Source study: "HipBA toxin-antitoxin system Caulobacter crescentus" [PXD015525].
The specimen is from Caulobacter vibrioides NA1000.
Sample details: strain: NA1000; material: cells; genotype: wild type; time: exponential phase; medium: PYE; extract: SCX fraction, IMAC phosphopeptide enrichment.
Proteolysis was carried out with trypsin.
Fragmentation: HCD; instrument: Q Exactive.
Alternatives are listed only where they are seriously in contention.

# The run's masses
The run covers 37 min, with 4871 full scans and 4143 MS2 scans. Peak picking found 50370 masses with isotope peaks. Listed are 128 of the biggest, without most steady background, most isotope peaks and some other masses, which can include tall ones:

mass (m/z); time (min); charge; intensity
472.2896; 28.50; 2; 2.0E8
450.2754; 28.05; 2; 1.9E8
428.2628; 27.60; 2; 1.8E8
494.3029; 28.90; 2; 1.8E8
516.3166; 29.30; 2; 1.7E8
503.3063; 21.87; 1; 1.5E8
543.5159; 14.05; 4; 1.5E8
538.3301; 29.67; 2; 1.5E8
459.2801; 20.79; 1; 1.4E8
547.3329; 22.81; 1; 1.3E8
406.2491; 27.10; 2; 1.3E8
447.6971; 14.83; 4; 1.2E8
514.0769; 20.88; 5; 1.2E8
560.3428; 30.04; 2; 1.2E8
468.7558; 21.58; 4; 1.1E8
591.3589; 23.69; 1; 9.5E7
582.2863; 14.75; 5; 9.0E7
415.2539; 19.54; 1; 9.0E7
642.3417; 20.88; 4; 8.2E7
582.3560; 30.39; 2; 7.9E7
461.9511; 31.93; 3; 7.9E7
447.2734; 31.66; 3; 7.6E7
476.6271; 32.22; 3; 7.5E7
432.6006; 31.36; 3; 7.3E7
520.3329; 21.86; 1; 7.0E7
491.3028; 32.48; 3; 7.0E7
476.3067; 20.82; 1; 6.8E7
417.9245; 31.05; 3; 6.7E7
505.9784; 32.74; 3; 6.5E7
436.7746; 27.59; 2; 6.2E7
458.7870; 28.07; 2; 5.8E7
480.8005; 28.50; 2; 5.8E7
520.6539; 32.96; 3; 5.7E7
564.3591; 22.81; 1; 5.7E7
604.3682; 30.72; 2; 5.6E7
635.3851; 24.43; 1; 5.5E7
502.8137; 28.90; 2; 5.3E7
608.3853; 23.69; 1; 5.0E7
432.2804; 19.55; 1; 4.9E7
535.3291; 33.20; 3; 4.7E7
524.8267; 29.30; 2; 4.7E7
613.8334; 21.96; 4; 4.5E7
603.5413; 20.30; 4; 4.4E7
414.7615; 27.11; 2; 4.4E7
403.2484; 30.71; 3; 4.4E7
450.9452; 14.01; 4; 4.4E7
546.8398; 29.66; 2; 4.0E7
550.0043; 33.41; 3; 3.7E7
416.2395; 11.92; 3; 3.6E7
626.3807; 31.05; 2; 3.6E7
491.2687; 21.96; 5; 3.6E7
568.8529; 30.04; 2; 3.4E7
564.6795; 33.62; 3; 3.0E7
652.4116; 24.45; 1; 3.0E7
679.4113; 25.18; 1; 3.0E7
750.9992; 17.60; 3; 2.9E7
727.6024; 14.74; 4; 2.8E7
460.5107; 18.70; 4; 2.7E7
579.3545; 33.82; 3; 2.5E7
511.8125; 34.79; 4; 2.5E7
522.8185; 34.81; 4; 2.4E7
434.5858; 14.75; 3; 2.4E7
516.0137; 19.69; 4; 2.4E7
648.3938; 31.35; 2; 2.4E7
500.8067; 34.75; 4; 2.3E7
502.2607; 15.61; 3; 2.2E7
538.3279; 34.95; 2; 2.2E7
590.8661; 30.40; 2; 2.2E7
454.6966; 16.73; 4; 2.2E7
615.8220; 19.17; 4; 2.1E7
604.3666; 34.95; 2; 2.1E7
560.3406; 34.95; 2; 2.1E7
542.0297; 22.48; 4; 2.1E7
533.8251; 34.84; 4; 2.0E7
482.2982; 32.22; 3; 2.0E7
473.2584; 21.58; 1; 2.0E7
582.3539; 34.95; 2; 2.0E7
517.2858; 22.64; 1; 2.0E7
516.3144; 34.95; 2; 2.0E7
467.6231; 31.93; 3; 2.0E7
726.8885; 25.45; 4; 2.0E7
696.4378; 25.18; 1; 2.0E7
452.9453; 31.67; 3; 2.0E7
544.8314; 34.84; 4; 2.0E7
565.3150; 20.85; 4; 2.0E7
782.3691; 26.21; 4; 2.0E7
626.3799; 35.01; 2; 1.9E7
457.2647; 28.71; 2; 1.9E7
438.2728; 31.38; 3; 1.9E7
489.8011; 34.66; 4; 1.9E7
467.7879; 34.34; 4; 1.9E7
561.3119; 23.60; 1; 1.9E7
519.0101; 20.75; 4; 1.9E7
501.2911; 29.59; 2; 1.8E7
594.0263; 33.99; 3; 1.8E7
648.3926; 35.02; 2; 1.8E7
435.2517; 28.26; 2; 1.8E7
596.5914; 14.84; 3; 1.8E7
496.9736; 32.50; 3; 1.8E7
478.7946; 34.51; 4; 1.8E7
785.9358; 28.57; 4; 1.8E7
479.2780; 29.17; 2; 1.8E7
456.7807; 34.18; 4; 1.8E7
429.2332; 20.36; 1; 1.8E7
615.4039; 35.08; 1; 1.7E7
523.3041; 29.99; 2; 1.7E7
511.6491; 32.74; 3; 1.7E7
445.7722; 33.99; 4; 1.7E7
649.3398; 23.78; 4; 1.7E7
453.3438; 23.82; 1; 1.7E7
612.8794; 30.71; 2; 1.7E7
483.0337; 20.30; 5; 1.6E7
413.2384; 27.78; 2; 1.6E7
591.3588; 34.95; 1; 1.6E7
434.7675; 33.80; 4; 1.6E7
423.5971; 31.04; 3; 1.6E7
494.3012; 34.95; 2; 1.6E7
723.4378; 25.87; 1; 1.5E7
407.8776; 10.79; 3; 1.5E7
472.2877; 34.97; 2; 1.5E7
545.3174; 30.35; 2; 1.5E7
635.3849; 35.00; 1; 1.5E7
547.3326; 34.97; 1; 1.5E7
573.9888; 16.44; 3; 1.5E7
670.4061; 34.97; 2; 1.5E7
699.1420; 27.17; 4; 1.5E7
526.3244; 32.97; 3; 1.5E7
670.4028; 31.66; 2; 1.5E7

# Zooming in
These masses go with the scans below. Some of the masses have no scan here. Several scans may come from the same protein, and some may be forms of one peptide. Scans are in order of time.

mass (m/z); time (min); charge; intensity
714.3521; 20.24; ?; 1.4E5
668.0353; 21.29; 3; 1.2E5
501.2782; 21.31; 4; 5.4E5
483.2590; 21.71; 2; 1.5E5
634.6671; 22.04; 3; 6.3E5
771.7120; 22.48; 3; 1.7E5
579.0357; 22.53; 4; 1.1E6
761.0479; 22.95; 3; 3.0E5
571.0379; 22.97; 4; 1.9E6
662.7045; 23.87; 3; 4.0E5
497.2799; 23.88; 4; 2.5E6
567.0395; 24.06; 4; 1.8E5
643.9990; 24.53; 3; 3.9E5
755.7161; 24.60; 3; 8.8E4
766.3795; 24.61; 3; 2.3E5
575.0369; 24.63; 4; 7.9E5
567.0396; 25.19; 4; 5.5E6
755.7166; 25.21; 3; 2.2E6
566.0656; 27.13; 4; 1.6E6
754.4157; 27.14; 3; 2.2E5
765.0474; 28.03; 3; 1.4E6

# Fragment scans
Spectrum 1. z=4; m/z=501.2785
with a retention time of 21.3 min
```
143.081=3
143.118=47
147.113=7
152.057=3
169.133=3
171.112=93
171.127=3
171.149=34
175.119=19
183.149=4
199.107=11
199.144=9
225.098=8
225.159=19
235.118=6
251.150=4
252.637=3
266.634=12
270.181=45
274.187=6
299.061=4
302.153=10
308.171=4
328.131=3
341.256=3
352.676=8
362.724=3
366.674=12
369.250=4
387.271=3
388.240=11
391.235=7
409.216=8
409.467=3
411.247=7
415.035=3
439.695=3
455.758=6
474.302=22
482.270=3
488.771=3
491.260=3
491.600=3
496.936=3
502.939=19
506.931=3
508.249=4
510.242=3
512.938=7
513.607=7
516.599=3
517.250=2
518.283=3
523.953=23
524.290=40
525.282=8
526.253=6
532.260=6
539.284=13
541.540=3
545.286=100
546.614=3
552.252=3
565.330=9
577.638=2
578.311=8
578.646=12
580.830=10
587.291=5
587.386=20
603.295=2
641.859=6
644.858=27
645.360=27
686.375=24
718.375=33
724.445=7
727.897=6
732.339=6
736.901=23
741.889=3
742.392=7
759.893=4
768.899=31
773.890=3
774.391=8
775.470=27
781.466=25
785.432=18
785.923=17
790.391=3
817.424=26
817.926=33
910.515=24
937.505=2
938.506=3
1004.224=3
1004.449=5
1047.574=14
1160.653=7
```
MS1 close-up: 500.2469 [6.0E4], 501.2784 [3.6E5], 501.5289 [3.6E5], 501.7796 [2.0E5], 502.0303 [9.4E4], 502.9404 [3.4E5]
Putative peptide: VAVVPTM(+15.99)GALHEGHLSLVR
Estimated probability: 99%
Fragment ions: a2 at 143.12, b2 at 171.11, int. VV-CO at 171.15, y1 at 175.12, int. PT at 199.11, int. VV at 199.14, int. LH at 251.15, b3 at 270.18, y2 at 274.19, int. GHL at 308.17, a4 at 341.26, y6 2+ at 362.72, b4 at 369.25, y3 at 387.27, y7 2+ at 391.24, y8 2+ at 455.76, y4 at 474.30, y14 3+ at 512.94, y9 2+ at 524.29, b16 3+ at 539.28, y15 3+ at 545.29, y16 3+ at 578.31, y16 3+ 13C at 578.65, y10 2+ at 580.83, y5 at 587.39, y12 2+ at 644.86, y12 2+ 13C at 645.36, y13-CH4SO 2+ at 686.38, y13 2+ at 718.38, y6 at 724.45, y14-CH4SO 2+ at 736.90, y14-H2O 2+ at 759.89, y14 2+ at 768.90, y7 at 781.47, y15-CH4SO 2+ at 785.43, y15 2+ at 817.42, y15 2+ 13C at 817.93, y8 at 910.52, y9 at 1047.57, y10 at 1160.65

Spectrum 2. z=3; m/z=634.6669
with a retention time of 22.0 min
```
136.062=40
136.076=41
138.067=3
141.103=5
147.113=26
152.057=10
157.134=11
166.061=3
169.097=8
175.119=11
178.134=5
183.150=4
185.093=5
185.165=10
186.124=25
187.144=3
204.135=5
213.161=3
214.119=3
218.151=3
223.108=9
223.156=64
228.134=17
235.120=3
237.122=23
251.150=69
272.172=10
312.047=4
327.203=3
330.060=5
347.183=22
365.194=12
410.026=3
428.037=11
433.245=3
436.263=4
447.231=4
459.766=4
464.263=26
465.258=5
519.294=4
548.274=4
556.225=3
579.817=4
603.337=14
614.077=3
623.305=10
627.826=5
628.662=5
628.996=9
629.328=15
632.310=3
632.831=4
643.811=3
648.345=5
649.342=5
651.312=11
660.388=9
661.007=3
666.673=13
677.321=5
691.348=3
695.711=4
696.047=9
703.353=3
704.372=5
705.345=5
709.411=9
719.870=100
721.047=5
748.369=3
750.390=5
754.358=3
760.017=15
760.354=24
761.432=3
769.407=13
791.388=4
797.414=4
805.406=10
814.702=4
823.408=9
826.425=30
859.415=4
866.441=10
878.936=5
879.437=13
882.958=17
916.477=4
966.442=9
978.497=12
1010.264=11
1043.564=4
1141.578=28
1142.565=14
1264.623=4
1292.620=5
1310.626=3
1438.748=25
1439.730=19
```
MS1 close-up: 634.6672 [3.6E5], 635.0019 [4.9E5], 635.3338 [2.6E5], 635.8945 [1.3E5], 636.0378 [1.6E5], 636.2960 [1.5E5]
Putative peptide: HLNVPSIYVEREGGGFK
Estimated probability: 98%
Fragment ions: imm(Y) at 136.08, y1 at 147.11, int. PS at 185.09, int. NV-CO at 186.12, int. NV at 214.12, a2 at 223.16, int. LN at 228.13, b2 at 251.15, int. LNV at 327.20, b3-H2O at 347.18, b3 at 365.19, a4 at 436.26, b4-NH3 at 447.23, b4 at 464.26, y11 2+ at 627.83, p-H2O 3+ at 628.66, p-NH3 3+ at 629.00, p-NH3 3+ 13C at 629.33, b6 at 648.35, y13 2+ at 719.87, y7 at 750.39, b7 at 761.43, y14 2+ at 769.41, y15 2+ at 826.43, y8 at 879.44, y16 2+ at 882.96, y9 at 978.50, y10 at 1141.58, y13 at 1438.75

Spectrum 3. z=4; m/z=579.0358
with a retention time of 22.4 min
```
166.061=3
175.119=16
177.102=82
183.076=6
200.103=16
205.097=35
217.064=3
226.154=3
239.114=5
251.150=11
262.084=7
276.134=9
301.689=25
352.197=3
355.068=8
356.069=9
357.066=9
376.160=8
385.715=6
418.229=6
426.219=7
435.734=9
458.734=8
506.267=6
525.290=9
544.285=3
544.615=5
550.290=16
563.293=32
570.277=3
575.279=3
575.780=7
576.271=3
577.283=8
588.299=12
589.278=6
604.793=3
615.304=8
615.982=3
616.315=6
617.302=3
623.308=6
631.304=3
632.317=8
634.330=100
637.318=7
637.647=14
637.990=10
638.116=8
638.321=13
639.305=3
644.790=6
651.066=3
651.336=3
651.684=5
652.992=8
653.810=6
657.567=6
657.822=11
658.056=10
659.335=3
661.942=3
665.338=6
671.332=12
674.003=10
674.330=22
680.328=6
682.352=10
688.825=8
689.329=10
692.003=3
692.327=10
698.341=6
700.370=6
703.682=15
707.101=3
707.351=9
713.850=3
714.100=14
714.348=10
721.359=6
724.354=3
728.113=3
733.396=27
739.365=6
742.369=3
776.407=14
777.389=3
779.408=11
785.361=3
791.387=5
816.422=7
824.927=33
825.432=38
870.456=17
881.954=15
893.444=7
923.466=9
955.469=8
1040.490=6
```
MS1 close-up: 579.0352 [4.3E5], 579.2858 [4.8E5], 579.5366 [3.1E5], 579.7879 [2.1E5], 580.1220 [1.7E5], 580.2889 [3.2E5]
Putative peptide: GFAQM(+15.99)NPPIREADHVAGIW(+31.99)R
Estimated probability: 90%
Fragment ions: y1 at 175.12, a2 at 177.10, int. AQ at 200.10, b2 at 205.10, int. M(+15.99)N at 262.08, b3 at 276.13, y2-NH3 at 376.16, y7 2+ at 435.73, y3 at 506.27, y14 3+ at 550.29, y4 at 563.29, y15 3+ at 588.30, y5-NH3 at 617.30, y5 at 634.33, y16 3+ at 637.32, y16 3+ 13C at 637.65, y11 2+ at 671.33, int. PIREAD at 682.35, y18 3+ at 703.68, y6 at 733.40, y13 2+ at 776.41, y14-NH3 2+ at 816.42, y14 2+ at 824.93, y14 2+ 13C at 825.43, y7 at 870.46, y15 2+ at 881.95, y16-CH4SO 2+ at 923.47, y16 2+ at 955.47

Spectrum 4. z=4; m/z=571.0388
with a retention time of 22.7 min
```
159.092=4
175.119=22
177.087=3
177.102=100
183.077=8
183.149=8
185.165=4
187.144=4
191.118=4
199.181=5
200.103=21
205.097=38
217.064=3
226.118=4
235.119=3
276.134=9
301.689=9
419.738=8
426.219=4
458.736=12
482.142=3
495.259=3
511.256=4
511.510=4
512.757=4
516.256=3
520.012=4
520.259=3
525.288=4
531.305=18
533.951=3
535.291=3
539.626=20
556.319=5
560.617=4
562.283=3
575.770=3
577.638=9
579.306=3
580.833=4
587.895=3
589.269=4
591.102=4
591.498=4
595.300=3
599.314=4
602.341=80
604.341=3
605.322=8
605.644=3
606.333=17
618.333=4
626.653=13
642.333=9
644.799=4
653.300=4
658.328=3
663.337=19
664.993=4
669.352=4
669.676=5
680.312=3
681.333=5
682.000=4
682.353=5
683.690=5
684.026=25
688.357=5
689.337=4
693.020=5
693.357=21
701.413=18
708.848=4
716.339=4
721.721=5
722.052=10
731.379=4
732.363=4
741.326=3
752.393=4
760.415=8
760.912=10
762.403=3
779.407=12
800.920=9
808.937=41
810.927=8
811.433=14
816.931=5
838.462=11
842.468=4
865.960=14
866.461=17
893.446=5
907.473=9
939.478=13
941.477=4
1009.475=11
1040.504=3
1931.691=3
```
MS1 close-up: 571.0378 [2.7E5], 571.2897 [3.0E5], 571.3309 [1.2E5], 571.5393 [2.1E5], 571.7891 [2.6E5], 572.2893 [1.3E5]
Against scan 3, the neutral mass is about 31.99 Da lighter. Recurring here: scan 3's b2, b3 and y1. Shifted by that mass, divided by the ion's charge: scan 3's y4 to 531.31, y5 to 602.34, y6 to 701.41, y7 to 838.46, y7 2+ to 419.74.
Putative peptide: GFAQM(+15.99)NPPIREADHVAGIWR
Estimated probability: 99%
Fragment ions: imm(W) at 159.09, y1 at 175.12, a2 at 177.10, int. AQ at 200.10, b2 at 205.10, b3 at 276.13, y7 2+ at 419.74, y18 4+ at 520.01, y18 4+ 13C at 520.26, y4 at 531.31, y14 3+ at 539.63, y15 3+ at 577.64, y5 at 602.34, y16 3+ at 626.65, int. PIREAD at 682.35, y18 3+ at 693.02, y6 at 701.41, y13 2+ at 760.42, y13 2+ 13C at 760.91, y14 2+ at 808.94, y7 at 838.46, y15 2+ at 865.96, y15 2+ 13C at 866.46, y16-CH4SO 2+ at 907.47, y16 2+ at 939.48

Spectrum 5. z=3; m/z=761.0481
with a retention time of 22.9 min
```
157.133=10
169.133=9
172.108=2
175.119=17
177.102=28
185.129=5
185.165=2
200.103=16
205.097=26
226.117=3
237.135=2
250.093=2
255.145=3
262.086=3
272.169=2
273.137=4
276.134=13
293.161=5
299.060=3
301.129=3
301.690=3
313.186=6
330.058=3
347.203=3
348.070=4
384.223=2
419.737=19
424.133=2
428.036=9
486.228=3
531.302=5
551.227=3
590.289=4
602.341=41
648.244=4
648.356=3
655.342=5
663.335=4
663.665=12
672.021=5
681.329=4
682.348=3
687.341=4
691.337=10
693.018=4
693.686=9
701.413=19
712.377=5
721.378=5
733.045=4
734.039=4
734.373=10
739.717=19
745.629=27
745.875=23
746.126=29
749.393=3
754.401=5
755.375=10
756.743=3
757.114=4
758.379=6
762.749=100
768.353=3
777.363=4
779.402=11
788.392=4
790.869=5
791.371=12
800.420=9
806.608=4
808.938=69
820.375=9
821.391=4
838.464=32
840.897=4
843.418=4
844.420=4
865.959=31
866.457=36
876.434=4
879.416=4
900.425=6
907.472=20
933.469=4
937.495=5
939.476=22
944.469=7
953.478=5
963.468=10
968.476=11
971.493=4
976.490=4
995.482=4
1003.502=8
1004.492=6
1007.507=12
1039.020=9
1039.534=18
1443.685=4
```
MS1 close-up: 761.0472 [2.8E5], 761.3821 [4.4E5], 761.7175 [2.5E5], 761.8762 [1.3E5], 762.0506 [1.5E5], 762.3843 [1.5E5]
The same neutral mass as scan 4, in a different charge state and at about the same time. The peaks in common include scan 4's y5, y6, y7, y7 2+, y14 2+, y15 2+, y16 2+ and y18 3+.
Putative peptide: GFAQM(+15.99)NPPIREADHVAGIWR
Estimated probability: 99%
Fragment ions: y1 at 175.12, a2 at 177.10, b2 at 205.10, b3 at 276.13, y5-NH3 2+ at 293.16, y7 2+ at 419.74, y4 at 531.30, b5 at 551.23, y5 at 602.34, b6-NH3 at 648.24, y11 2+ at 655.34, int. PIREAD at 682.35, y18 3+ at 693.02, y6 at 701.41, p-CH4SO 3+ at 739.72, p-NH3 3+ at 755.38, b14 2+ at 790.87, y14-NH3 2+ at 800.42, y14 2+ at 808.94, y7 at 838.46, y15 2+ at 865.96, y15 2+ 13C at 866.46, y16-CH4SO 2+ at 907.47, y16 2+ at 939.48, y17 2+ at 1003.50, y9-NH3 at 1007.51, y18 2+ at 1039.02, b13 at 1443.69

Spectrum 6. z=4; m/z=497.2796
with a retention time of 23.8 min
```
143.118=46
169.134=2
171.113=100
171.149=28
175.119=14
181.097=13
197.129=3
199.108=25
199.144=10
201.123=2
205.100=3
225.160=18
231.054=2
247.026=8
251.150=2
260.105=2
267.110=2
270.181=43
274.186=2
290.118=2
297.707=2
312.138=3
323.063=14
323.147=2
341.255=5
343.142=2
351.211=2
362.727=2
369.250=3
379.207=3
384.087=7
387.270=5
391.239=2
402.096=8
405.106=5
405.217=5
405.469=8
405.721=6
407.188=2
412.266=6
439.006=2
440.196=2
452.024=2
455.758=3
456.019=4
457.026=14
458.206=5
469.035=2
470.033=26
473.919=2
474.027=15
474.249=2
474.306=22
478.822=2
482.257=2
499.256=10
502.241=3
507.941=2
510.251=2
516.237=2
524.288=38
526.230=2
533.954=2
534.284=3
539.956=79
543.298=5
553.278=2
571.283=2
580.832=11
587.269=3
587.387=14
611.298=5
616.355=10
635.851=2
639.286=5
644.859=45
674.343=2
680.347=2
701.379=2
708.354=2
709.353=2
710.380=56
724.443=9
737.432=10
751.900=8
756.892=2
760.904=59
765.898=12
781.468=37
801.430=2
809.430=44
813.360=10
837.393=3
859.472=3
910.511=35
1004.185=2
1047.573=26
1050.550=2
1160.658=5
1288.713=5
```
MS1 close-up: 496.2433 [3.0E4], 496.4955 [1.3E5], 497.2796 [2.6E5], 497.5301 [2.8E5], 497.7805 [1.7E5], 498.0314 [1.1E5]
Against scan 1, this peptide measures about 16.00 Da lighter. Recurring here: scan 1's y7 2+, y8, y8 2+, y9, y9 2+, y10, y10 2+ and y12 2+. Moved by the same mass, divided by the ion's charge: scan 1's b16 3+ to 533.95, y13 2+ to 710.38, y14 2+ to 760.90, y15 2+ to 809.43, y15 3+ to 539.96.
Putative peptide: VAVVPTMGALHEGHLSLVR
Estimated probability: 99%
Fragment ions: a2 at 143.12, int. VP-CO at 169.13, b2 at 171.11, int. VV-CO at 171.15, y1 at 175.12, int. PT-H2O at 181.10, int. VP at 197.13, int. PT at 199.11, int. VV at 199.14, int. LS at 201.12, int. LH at 251.15, int. MGA at 260.11, int. HE at 267.11, b3 at 270.18, y2 at 274.19, int. TMG at 290.12, a4 at 341.26, y6 2+ at 362.73, b4 at 369.25, int. GALH at 379.21, y3 at 387.27, y7 2+ at 391.24, y8 2+ at 455.76, int. PTMGA at 458.21, y13 3+ at 473.92, y13 3+ 13C at 474.25, y4 at 474.31, y9 2+ at 524.29, b16 3+ at 533.95, b16 3+ 13C at 534.28, y15 3+ at 539.96, y10 2+ at 580.83, y5 at 587.39, y11 2+ at 616.36, y12-H2O 2+ at 635.85, y12 2+ at 644.86, y13-H2O 2+ at 701.38, y13 2+ at 710.38, y6 at 724.44, y14-H2O 2+ at 751.90, y14 2+ at 760.90, y7 at 781.47, y15 2+ at 809.43, y8 at 910.51, y9 at 1047.57, y10 at 1160.66, y12 at 1288.71

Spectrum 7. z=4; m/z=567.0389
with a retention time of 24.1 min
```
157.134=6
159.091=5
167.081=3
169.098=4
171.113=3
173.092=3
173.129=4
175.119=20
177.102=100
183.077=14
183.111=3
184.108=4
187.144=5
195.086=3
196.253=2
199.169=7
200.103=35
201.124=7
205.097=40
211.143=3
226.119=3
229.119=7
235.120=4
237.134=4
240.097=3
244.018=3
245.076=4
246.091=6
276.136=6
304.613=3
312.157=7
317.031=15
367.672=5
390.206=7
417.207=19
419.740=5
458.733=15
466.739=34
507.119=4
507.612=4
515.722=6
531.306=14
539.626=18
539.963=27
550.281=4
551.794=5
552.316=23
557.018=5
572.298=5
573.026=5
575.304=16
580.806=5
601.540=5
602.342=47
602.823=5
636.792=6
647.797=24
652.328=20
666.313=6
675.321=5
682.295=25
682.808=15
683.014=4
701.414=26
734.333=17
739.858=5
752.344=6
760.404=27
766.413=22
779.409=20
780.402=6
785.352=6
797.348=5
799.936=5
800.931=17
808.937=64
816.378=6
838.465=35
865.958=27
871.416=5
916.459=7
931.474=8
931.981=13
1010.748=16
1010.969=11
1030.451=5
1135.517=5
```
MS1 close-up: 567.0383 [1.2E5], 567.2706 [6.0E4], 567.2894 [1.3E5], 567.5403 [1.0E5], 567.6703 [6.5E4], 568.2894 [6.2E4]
Relative to scan 5, this peptide measures about 16.00 Da lighter. Recurring here: scan 5's y1, y4, y5, y6, y7, y7 2+, y14 2+ and y15 2+. Shifted by that mass, divided by the ion's charge: scan 5's y16 2+ to 931.47.
Putative peptide: GFAQMNPPIREADHVAGIWR
Estimated probability: 99%
Fragment ions: imm(W) at 159.09, int. VA at 171.11, y1 at 175.12, a2 at 177.10, int. AQ at 200.10, b2 at 205.10, int. PI at 211.14, int. HV at 237.13, int. MN at 246.09, b3 at 276.14, y7 2+ at 419.74, y4 at 531.31, y14 3+ at 539.63, y14 3+ 13C at 539.96, y5 at 602.34, y6 at 701.41, y13 2+ at 760.40, y14-H2O 2+ at 799.94, y14 2+ at 808.94, y7 at 838.47, y15 2+ at 865.96, y16 2+ at 931.47, y16 2+ 13C at 931.98

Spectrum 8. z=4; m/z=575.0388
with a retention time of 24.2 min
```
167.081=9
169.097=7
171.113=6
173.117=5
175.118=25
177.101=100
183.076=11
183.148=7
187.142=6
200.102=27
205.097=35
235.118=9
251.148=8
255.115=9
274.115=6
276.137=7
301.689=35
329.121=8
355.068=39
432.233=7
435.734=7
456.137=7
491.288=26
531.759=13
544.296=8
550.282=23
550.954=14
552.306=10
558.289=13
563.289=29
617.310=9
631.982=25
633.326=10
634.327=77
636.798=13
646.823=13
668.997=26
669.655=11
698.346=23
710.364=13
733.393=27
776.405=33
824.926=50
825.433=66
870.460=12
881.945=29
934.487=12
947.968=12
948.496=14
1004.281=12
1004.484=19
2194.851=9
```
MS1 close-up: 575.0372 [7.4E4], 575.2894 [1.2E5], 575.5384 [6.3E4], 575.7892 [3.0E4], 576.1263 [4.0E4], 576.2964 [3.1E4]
Relative to scan 3, the neutral mass is about 15.99 Da lighter. Shared peaks include that scan's y5, y6, y7, y7 2+, y13 2+, y14 2+, y14 3+ and y15 2+. Moved by the same mass, divided by the ion's charge: scan 3's y16 3+ to 631.98, y18 3+ to 698.35.
Putative peptide: GFAQMNPPIREADHVAGIW(+31.99)R
Estimated probability: 85%
Fragment ions: int. VA at 171.11, y1 at 175.12, a2 at 177.10, int. AQ at 200.10, b2 at 205.10, b3 at 276.14, y7 2+ at 435.73, y14 3+ at 550.28, y4 at 563.29, y5-NH3 at 617.31, y16 3+ at 631.98, y5 at 634.33, y18 3+ at 698.35, y6 at 733.39, y13 2+ at 776.41, y14 2+ at 824.93, y14 2+ 13C at 825.43, y7 at 870.46, y15 2+ at 881.95

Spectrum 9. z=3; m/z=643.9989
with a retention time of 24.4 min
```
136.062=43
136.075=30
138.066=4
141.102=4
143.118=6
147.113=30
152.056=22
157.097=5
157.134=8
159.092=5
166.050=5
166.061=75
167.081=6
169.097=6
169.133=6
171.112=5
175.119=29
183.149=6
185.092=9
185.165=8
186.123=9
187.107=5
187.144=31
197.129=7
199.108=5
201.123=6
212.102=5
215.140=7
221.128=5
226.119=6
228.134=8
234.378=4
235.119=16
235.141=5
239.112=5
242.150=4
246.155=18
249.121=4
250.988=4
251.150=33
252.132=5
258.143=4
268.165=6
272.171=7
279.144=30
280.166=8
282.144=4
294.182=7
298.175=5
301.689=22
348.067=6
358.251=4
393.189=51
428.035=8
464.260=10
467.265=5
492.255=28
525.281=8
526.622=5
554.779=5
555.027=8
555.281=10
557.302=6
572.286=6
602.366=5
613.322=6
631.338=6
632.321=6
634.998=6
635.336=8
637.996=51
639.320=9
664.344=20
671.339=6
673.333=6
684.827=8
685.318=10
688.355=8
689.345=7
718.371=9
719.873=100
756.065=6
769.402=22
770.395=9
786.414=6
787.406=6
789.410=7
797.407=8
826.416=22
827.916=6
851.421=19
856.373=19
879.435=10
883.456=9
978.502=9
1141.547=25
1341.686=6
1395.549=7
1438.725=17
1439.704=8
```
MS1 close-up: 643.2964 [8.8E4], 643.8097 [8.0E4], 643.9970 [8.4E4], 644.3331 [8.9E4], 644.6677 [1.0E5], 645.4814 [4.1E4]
Against scan 2, this peptide measures about 28.00 Da heavier. Recurring here: that scan's y1, y8, y9, y13, y13 2+, y14 2+ and y15 2+. Shifted by that mass: scan 2's b2 to 279.14, b3 to 393.19, b4 to 492.26, b7 to 789.41.
Putative peptide: (+27.99)-HLNVPSIYVEREGGGFK
Estimated probability: 90%
Fragment ions: imm(Y) at 136.08, a1 at 138.07, y1 at 147.11, int. PS-CO at 157.10, b1 at 166.06, int. PS-H2O at 167.08, int. VP-CO at 169.13, int. PS at 185.09, int. VP at 197.13, int. SI at 201.12, int. LN at 228.13, a2 at 251.15, b2 at 279.14, int. PSI-H2O at 280.17, y2 at 294.18, int. PSI at 298.18, b3 at 393.19, a4 at 464.26, b4 at 492.26, b5-NH3 at 572.29, p-H2O 3+ at 638.00, y12 2+ at 671.34, int. PSIYVE at 689.35, y13 2+ at 719.87, y14 2+ at 769.40, b7 at 789.41, y15 2+ at 826.42, y8 at 879.44, y9 at 978.50, y10 at 1141.55, y12 at 1341.69, y13 at 1438.73

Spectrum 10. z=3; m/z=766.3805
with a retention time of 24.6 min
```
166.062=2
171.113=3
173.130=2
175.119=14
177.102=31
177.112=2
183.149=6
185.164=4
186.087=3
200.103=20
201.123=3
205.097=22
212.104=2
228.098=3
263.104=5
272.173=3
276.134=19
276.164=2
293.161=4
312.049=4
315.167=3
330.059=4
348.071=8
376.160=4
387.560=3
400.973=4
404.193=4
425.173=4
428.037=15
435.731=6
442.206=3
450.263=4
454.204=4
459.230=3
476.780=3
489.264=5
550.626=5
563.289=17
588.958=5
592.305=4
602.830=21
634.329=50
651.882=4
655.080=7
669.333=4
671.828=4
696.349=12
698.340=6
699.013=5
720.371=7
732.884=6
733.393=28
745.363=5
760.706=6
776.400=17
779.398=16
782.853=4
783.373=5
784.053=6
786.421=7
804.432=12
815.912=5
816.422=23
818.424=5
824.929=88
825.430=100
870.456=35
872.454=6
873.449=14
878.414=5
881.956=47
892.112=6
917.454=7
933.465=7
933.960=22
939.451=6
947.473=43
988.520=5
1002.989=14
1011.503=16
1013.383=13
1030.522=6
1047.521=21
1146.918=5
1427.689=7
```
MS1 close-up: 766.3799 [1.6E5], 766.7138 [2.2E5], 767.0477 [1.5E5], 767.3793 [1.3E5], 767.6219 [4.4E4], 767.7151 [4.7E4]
Same neutral mass as scan 8, in a different charge state and at about the same time. Shared peaks include that scan's y4, y5, y6, y7, y7 2+, y13 2+, y14 2+ and y15 2+.
Putative peptide: GFAQMNPPIREADHVAGIW(+31.99)R
Estimated probability: 90%
Fragment ions: int. VA at 171.11, y1 at 175.12, a2 at 177.10, int. AQ at 200.10, b2 at 205.10, int. NP at 212.10, b3 at 276.13, y2-NH3 at 376.16, b4 at 404.19, y7 2+ at 435.73, y4 at 563.29, y5 at 634.33, y6 at 733.39, p-NH3 3+ at 760.71, y13 2+ at 776.40, y14-H2O 2+ at 815.91, y14-NH3 2+ at 816.42, y14 2+ at 824.93, y14 2+ 13C at 825.43, y7 at 870.46, y15-NH3 2+ at 873.45, y15 2+ at 881.96, b9-NH3 at 939.45, y16 2+ at 947.47, y17-NH3 2+ at 1002.99, y17 2+ at 1011.50, b13 at 1427.69

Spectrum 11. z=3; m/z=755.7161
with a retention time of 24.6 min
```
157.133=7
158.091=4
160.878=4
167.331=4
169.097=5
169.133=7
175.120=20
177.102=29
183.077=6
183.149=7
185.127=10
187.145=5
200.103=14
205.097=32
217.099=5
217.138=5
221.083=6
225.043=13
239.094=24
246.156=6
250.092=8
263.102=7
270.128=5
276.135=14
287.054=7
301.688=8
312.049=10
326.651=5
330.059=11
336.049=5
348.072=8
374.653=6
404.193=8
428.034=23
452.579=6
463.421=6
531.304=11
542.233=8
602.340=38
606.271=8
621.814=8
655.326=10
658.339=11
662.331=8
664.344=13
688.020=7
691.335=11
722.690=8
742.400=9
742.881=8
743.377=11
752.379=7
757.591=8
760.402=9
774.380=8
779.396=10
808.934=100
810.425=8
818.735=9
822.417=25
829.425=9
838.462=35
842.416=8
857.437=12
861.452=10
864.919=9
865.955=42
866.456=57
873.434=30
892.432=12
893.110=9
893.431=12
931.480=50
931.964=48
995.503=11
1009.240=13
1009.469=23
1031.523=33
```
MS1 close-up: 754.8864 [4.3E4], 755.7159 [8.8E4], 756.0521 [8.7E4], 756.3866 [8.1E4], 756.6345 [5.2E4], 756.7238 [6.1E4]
The same neutral mass as scan 7, at another charge. Shared peaks include that scan's y1, y4, y5, y7, y13 2+, y14 2+, y15 2+ and y16 2+.
Putative peptide: GFAQMNPPIREADHVAGIWR
Estimated probability: 99%
Fragment ions: y1-NH3 at 158.09, y1 at 175.12, a2 at 177.10, b2 at 205.10, b3 at 276.14, b4 at 404.19, y4 at 531.30, y5 at 602.34, y13 2+ at 760.40, y14 2+ at 808.93, y7 at 838.46, y15-NH3 2+ at 857.44, y15 2+ at 865.96, y15 2+ 13C at 866.46, y16 2+ at 931.48, y17 2+ at 995.50

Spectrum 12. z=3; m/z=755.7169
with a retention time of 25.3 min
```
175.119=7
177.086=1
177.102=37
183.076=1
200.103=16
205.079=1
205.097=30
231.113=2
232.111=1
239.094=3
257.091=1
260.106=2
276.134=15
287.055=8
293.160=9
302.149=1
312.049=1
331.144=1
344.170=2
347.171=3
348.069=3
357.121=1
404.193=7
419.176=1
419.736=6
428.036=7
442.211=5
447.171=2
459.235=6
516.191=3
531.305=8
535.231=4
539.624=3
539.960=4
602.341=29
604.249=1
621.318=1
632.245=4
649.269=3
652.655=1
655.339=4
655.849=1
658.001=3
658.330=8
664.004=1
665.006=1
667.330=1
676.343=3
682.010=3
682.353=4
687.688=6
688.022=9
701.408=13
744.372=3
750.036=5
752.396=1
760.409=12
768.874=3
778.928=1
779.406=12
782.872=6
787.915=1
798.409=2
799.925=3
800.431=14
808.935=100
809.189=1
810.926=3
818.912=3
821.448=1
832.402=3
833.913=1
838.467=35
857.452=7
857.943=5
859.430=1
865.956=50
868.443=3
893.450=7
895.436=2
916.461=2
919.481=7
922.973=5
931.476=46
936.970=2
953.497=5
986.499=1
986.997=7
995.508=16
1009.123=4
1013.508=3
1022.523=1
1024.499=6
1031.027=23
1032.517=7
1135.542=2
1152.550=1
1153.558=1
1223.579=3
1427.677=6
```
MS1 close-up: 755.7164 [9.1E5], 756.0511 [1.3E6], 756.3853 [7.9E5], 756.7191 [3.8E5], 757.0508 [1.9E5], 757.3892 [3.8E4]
The same neutral mass as scan 7, at another charge. Shared peaks include that scan's y5, y6, y7, y7 2+, y13 2+, y14 2+, y15 2+ and y16 2+.
Putative peptide: GFAQMNPPIREADHVAGIWR
Estimated probability: 99%
Fragment ions: y1 at 175.12, a2 at 177.10, int. AQ at 200.10, b2 at 205.10, int. QM-CO at 232.11, int. QM at 260.11, b3 at 276.13, y5-NH3 2+ at 293.16, int. AQM at 331.14, y2-NH3 at 344.17, int. FAQ at 347.17, b4 at 404.19, y7 2+ at 419.74, y4 at 531.31, b5 at 535.23, y5 at 602.34, b6-NH3 at 632.25, b6 at 649.27, y11 2+ at 655.34, y17 3+ at 664.00, int. PIREAD at 682.35, y18 3+ at 687.69, y18 3+ 13C at 688.02, y6 at 701.41, p-NH3 3+ at 750.04, y13 2+ at 760.41, b14 2+ at 782.87, y14-H2O 2+ at 799.93, y14-NH3 2+ at 800.43, y14 2+ at 808.94, y7-NH3 at 821.45, b15 2+ at 832.40, y7 at 838.47, y15-NH3 2+ at 857.45, y15 2+ at 865.96, y16-NH3 2+ at 922.97, y16 2+ at 931.48, y8 at 953.50, y17-H2O 2+ at 986.50, y17-NH3 2+ at 987.00, y17 2+ at 995.51, y18-NH3 2+ at 1022.52, y18 2+ at 1031.03, b13 at 1427.68

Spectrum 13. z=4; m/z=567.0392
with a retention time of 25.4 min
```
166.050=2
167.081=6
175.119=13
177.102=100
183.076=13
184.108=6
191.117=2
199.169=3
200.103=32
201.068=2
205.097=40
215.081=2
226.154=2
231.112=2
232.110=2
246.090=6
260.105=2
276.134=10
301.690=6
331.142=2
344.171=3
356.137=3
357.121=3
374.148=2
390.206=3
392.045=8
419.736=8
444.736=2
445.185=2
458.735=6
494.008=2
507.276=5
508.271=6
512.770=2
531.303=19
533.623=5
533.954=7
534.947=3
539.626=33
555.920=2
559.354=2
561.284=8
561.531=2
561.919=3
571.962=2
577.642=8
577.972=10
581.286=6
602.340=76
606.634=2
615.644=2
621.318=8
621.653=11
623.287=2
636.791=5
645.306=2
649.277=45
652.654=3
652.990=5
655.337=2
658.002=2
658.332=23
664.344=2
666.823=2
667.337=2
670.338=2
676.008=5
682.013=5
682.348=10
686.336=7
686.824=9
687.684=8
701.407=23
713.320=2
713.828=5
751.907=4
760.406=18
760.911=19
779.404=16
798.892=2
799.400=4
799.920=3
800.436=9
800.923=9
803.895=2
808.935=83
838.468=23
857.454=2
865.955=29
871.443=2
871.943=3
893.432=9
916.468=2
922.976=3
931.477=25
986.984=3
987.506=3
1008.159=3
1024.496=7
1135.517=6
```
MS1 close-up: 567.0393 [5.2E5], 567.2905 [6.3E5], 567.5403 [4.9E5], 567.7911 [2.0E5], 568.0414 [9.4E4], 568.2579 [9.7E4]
The same neutral mass as scan 12, at another charge and at about the same time. The peaks in common include scan 12's y7, y7 2+, y11 2+, y13 2+, y14 2+, y15 2+, y16 2+ and y18 3+.
Putative peptide: GFAQMNPPIREADHVAGIWR
Estimated probability: 99%
Fragment ions: y1 at 175.12, a2 at 177.10, int. AQ at 200.10, b2 at 205.10, int. QM-CO at 232.11, int. MN at 246.09, int. QM at 260.11, b3 at 276.13, int. AQM at 331.14, y2-NH3 at 344.17, int. QMN at 374.15, y7 2+ at 419.74, int. AQMN at 445.19, y13 3+ at 507.28, y9 2+ at 512.77, y4 at 531.30, y14 3+ at 539.63, y15 3+ at 577.64, y15 3+ 13C at 577.97, y5 at 602.34, b6 at 649.28, y11 2+ at 655.34, int. PIREAD at 682.35, y18 3+ at 687.68, y6 at 701.41, y13 2+ at 760.41, y13 2+ 13C at 760.91, y14 2+ at 808.94, y7 at 838.47, y15 2+ at 865.96, y16 2+ at 931.48, y17-NH3 2+ at 986.98

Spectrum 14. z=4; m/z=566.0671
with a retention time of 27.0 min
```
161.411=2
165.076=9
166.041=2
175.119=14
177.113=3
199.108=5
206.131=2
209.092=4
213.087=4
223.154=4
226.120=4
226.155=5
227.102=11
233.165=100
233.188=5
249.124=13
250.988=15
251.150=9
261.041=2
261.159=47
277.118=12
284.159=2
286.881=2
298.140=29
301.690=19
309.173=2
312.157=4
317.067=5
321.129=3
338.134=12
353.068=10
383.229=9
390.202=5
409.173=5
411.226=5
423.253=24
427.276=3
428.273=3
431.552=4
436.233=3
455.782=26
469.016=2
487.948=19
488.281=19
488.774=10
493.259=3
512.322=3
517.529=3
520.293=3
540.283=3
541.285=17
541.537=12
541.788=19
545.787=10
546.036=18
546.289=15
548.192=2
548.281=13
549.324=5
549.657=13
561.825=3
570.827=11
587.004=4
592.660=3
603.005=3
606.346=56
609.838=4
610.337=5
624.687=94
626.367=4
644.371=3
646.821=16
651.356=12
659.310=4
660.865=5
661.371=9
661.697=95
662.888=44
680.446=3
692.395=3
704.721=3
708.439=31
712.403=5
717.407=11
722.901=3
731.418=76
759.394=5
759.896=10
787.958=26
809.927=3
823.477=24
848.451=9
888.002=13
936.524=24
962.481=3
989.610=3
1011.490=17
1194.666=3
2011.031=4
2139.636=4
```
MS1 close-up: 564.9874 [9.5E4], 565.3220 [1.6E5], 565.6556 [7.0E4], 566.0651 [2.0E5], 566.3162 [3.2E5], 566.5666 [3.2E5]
Putative peptide: LFEPEAIHIATEGPIGLAARR
Estimated probability: 99%
Fragment ions: y1 at 175.12, int. EP-CO at 199.11, int. EP-H2O at 209.09, int. IH-CO at 223.15, int. EP at 227.10, a2 at 233.17, int. FE-CO at 249.12, int. IH at 251.15, b2 at 261.16, int. FE at 277.12, int. PEA at 298.14, b3 at 390.20, int. PEAI at 411.23, y8 2+ at 427.28, y9 2+ at 455.78, y14 3+ at 487.95, y14 3+ 13C at 488.28, int. PEAIH at 548.28, y16 3+ at 549.32, y11-H2O 2+ at 561.83, y11 2+ at 570.83, y12 2+ at 606.35, y18 3+ at 624.69, y6-NH3 at 626.37, y13 2+ at 662.89, y14-NH3 2+ at 722.90, y14 2+ at 731.42, y15 2+ at 787.96, b15 2+ at 809.93, y16 2+ at 823.48, y17 2+ at 888.00, y18 2+ at 936.52, y12-NH3 at 1194.67

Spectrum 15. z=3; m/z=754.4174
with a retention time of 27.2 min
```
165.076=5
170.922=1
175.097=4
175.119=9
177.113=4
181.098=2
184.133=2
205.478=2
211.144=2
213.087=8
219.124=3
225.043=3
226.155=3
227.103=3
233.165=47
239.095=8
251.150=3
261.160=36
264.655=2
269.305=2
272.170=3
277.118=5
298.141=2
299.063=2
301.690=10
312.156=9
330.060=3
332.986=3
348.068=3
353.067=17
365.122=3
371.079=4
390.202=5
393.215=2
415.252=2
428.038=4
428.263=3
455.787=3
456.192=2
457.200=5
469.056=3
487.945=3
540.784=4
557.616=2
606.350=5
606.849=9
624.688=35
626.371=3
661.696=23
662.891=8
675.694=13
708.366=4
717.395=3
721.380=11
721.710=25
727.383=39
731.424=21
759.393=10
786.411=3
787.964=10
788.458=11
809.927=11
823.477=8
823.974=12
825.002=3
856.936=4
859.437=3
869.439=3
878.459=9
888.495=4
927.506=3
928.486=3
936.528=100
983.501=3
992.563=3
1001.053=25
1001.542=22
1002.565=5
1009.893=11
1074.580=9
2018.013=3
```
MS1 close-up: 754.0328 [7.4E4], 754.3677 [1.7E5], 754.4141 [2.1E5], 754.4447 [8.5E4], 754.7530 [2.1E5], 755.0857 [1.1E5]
The same neutral mass as scan 14, at another charge and at about the same time. The peaks in common include scan 14's y9 2+, y12 2+, y13 2+, y14 2+, y15 2+, y16 2+, y18 2+ and y18 3+.
Putative peptide: LFEPEAIHIATEGPIGLAARR
Estimated probability: 99%
Fragment ions: y1 at 175.12, int. PI at 211.14, int. EP at 227.10, a2 at 233.17, int. IH at 251.15, b2 at 261.16, int. FE at 277.12, int. PEA at 298.14, b3 at 390.20, y9 2+ at 455.79, y12 2+ at 606.35, y18 3+ at 624.69, y6-NH3 at 626.37, y13 2+ at 662.89, y14 2+ at 731.42, y15 2+ at 787.96, b15 2+ at 809.93, y16 2+ at 823.48, y16 2+ 13C at 823.97, y18-H2O 2+ at 927.51, y18 2+ at 936.53, y19 2+ at 1001.05, y20 2+ at 1074.58

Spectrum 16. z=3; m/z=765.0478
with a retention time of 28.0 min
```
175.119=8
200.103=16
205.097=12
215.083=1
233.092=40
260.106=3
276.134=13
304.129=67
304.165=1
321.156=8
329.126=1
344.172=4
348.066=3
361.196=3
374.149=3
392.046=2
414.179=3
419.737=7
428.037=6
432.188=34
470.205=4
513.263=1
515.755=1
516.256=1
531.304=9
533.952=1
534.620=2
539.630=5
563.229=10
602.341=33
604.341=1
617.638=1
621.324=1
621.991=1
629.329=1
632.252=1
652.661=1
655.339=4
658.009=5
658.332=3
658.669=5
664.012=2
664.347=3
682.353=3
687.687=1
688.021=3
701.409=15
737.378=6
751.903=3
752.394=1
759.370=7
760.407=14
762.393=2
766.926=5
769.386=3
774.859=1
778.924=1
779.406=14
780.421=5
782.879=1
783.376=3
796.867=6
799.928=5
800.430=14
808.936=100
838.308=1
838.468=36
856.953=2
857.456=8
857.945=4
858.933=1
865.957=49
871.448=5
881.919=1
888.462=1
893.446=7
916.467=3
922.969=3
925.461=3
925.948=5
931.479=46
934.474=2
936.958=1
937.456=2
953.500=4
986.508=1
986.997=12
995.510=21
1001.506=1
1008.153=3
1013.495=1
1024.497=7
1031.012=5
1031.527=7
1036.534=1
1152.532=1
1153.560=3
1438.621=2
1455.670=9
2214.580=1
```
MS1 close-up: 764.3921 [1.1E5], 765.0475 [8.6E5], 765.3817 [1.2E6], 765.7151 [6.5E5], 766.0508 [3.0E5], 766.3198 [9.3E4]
Compared with scan 12, the neutral mass is about 27.99 Da heavier. Shared peaks include that scan's y11 2+, y13 2+, y14 2+, y15 2+, y16 2+, y17 2+, y17 3+ and y18 3+. Shifted by that mass: scan 12's b2 to 233.09, b3 to 304.13, b4 to 432.19, b5 to 563.23, b13 to 1455.67.
Putative peptide: (+27.99)-GFAQMNPPIREADHVAGIWR
Estimated probability: 85%
Fragment ions: y1 at 175.12, int. AQ at 200.10, a2 at 205.10, b2-H2O at 215.08, b2 at 233.09, int. QM at 260.11, a3 at 276.13, b3 at 304.13, y2-NH3 at 344.17, y2 at 361.20, int. QMN at 374.15, b4-H2O at 414.18, y7 2+ at 419.74, b4 at 432.19, y4 at 531.30, b5 at 563.23, y5 at 602.34, y11 2+ at 655.34, y17 3+ at 664.01, y17 3+ 13C at 664.35, int. PIREAD at 682.35, y18 3+ at 687.69, y18 3+ 13C at 688.02, y6 at 701.41, y13-NH3 2+ at 751.90, p-NH3 3+ at 759.37, y13 2+ at 760.41, b14 2+ at 796.87, y14-H2O 2+ at 799.93, y14-NH3 2+ at 800.43, y14 2+ at 808.94, y7 at 838.47, y15-H2O 2+ at 856.95, y15 2+ at 865.96, b16 2+ at 881.92, y16-NH3 2+ at 922.97, y16 2+ at 931.48, y8 at 953.50, y17-H2O 2+ at 986.51, y17-NH3 2+ at 987.00, y17 2+ at 995.51, b13 at 1455.67

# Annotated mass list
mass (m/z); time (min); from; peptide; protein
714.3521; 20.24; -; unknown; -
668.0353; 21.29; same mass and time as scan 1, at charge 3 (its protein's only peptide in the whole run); VAVVPTM(+15.99)GALHEGHLSLVR; panC (rests on one peptide)
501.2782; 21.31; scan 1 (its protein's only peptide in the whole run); VAVVPTM(+15.99)GALHEGHLSLVR; panC (rests on one peptide)
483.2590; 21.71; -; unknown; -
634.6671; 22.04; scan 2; HLNVPSIYVEREGGGFK; pyrE
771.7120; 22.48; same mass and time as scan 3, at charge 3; GFAQM(+15.99)NPPIREADHVAGIW(+31.99)R; Dihydroorotase (A0A0H3C5S1)
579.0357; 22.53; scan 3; GFAQM(+15.99)NPPIREADHVAGIW(+31.99)R; Dihydroorotase (A0A0H3C5S1)
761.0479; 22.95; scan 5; GFAQM(+15.99)NPPIREADHVAGIWR; Dihydroorotase (A0A0H3C5S1)
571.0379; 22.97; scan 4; GFAQM(+15.99)NPPIREADHVAGIWR; Dihydroorotase (A0A0H3C5S1)
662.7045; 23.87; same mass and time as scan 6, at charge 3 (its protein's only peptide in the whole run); VAVVPTMGALHEGHLSLVR; panC (rests on one peptide)
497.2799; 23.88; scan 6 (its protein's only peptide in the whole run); VAVVPTMGALHEGHLSLVR; panC (rests on one peptide)
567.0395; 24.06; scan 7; GFAQMNPPIREADHVAGIWR; Dihydroorotase (A0A0H3C5S1)
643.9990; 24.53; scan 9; (+27.99)-HLNVPSIYVEREGGGFK; pyrE
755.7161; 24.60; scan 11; GFAQMNPPIREADHVAGIWR; Dihydroorotase (A0A0H3C5S1)
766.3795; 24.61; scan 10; GFAQMNPPIREADHVAGIW(+31.99)R; Dihydroorotase (A0A0H3C5S1)
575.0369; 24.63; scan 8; GFAQMNPPIREADHVAGIW(+31.99)R; Dihydroorotase (A0A0H3C5S1)
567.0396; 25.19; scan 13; GFAQMNPPIREADHVAGIWR; Dihydroorotase (A0A0H3C5S1)
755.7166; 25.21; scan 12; GFAQMNPPIREADHVAGIWR; Dihydroorotase (A0A0H3C5S1)
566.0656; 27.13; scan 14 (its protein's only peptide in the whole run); LFEPEAIHIATEGPIGLAARR; GT1-family glycosyltransferase (A0A0H3CEZ7) (rests on one peptide)
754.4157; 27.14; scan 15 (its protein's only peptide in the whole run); LFEPEAIHIATEGPIGLAARR; GT1-family glycosyltransferase (A0A0H3CEZ7) (rests on one peptide)
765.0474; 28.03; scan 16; (+27.99)-GFAQMNPPIREADHVAGIWR; Dihydroorotase (A0A0H3C5S1)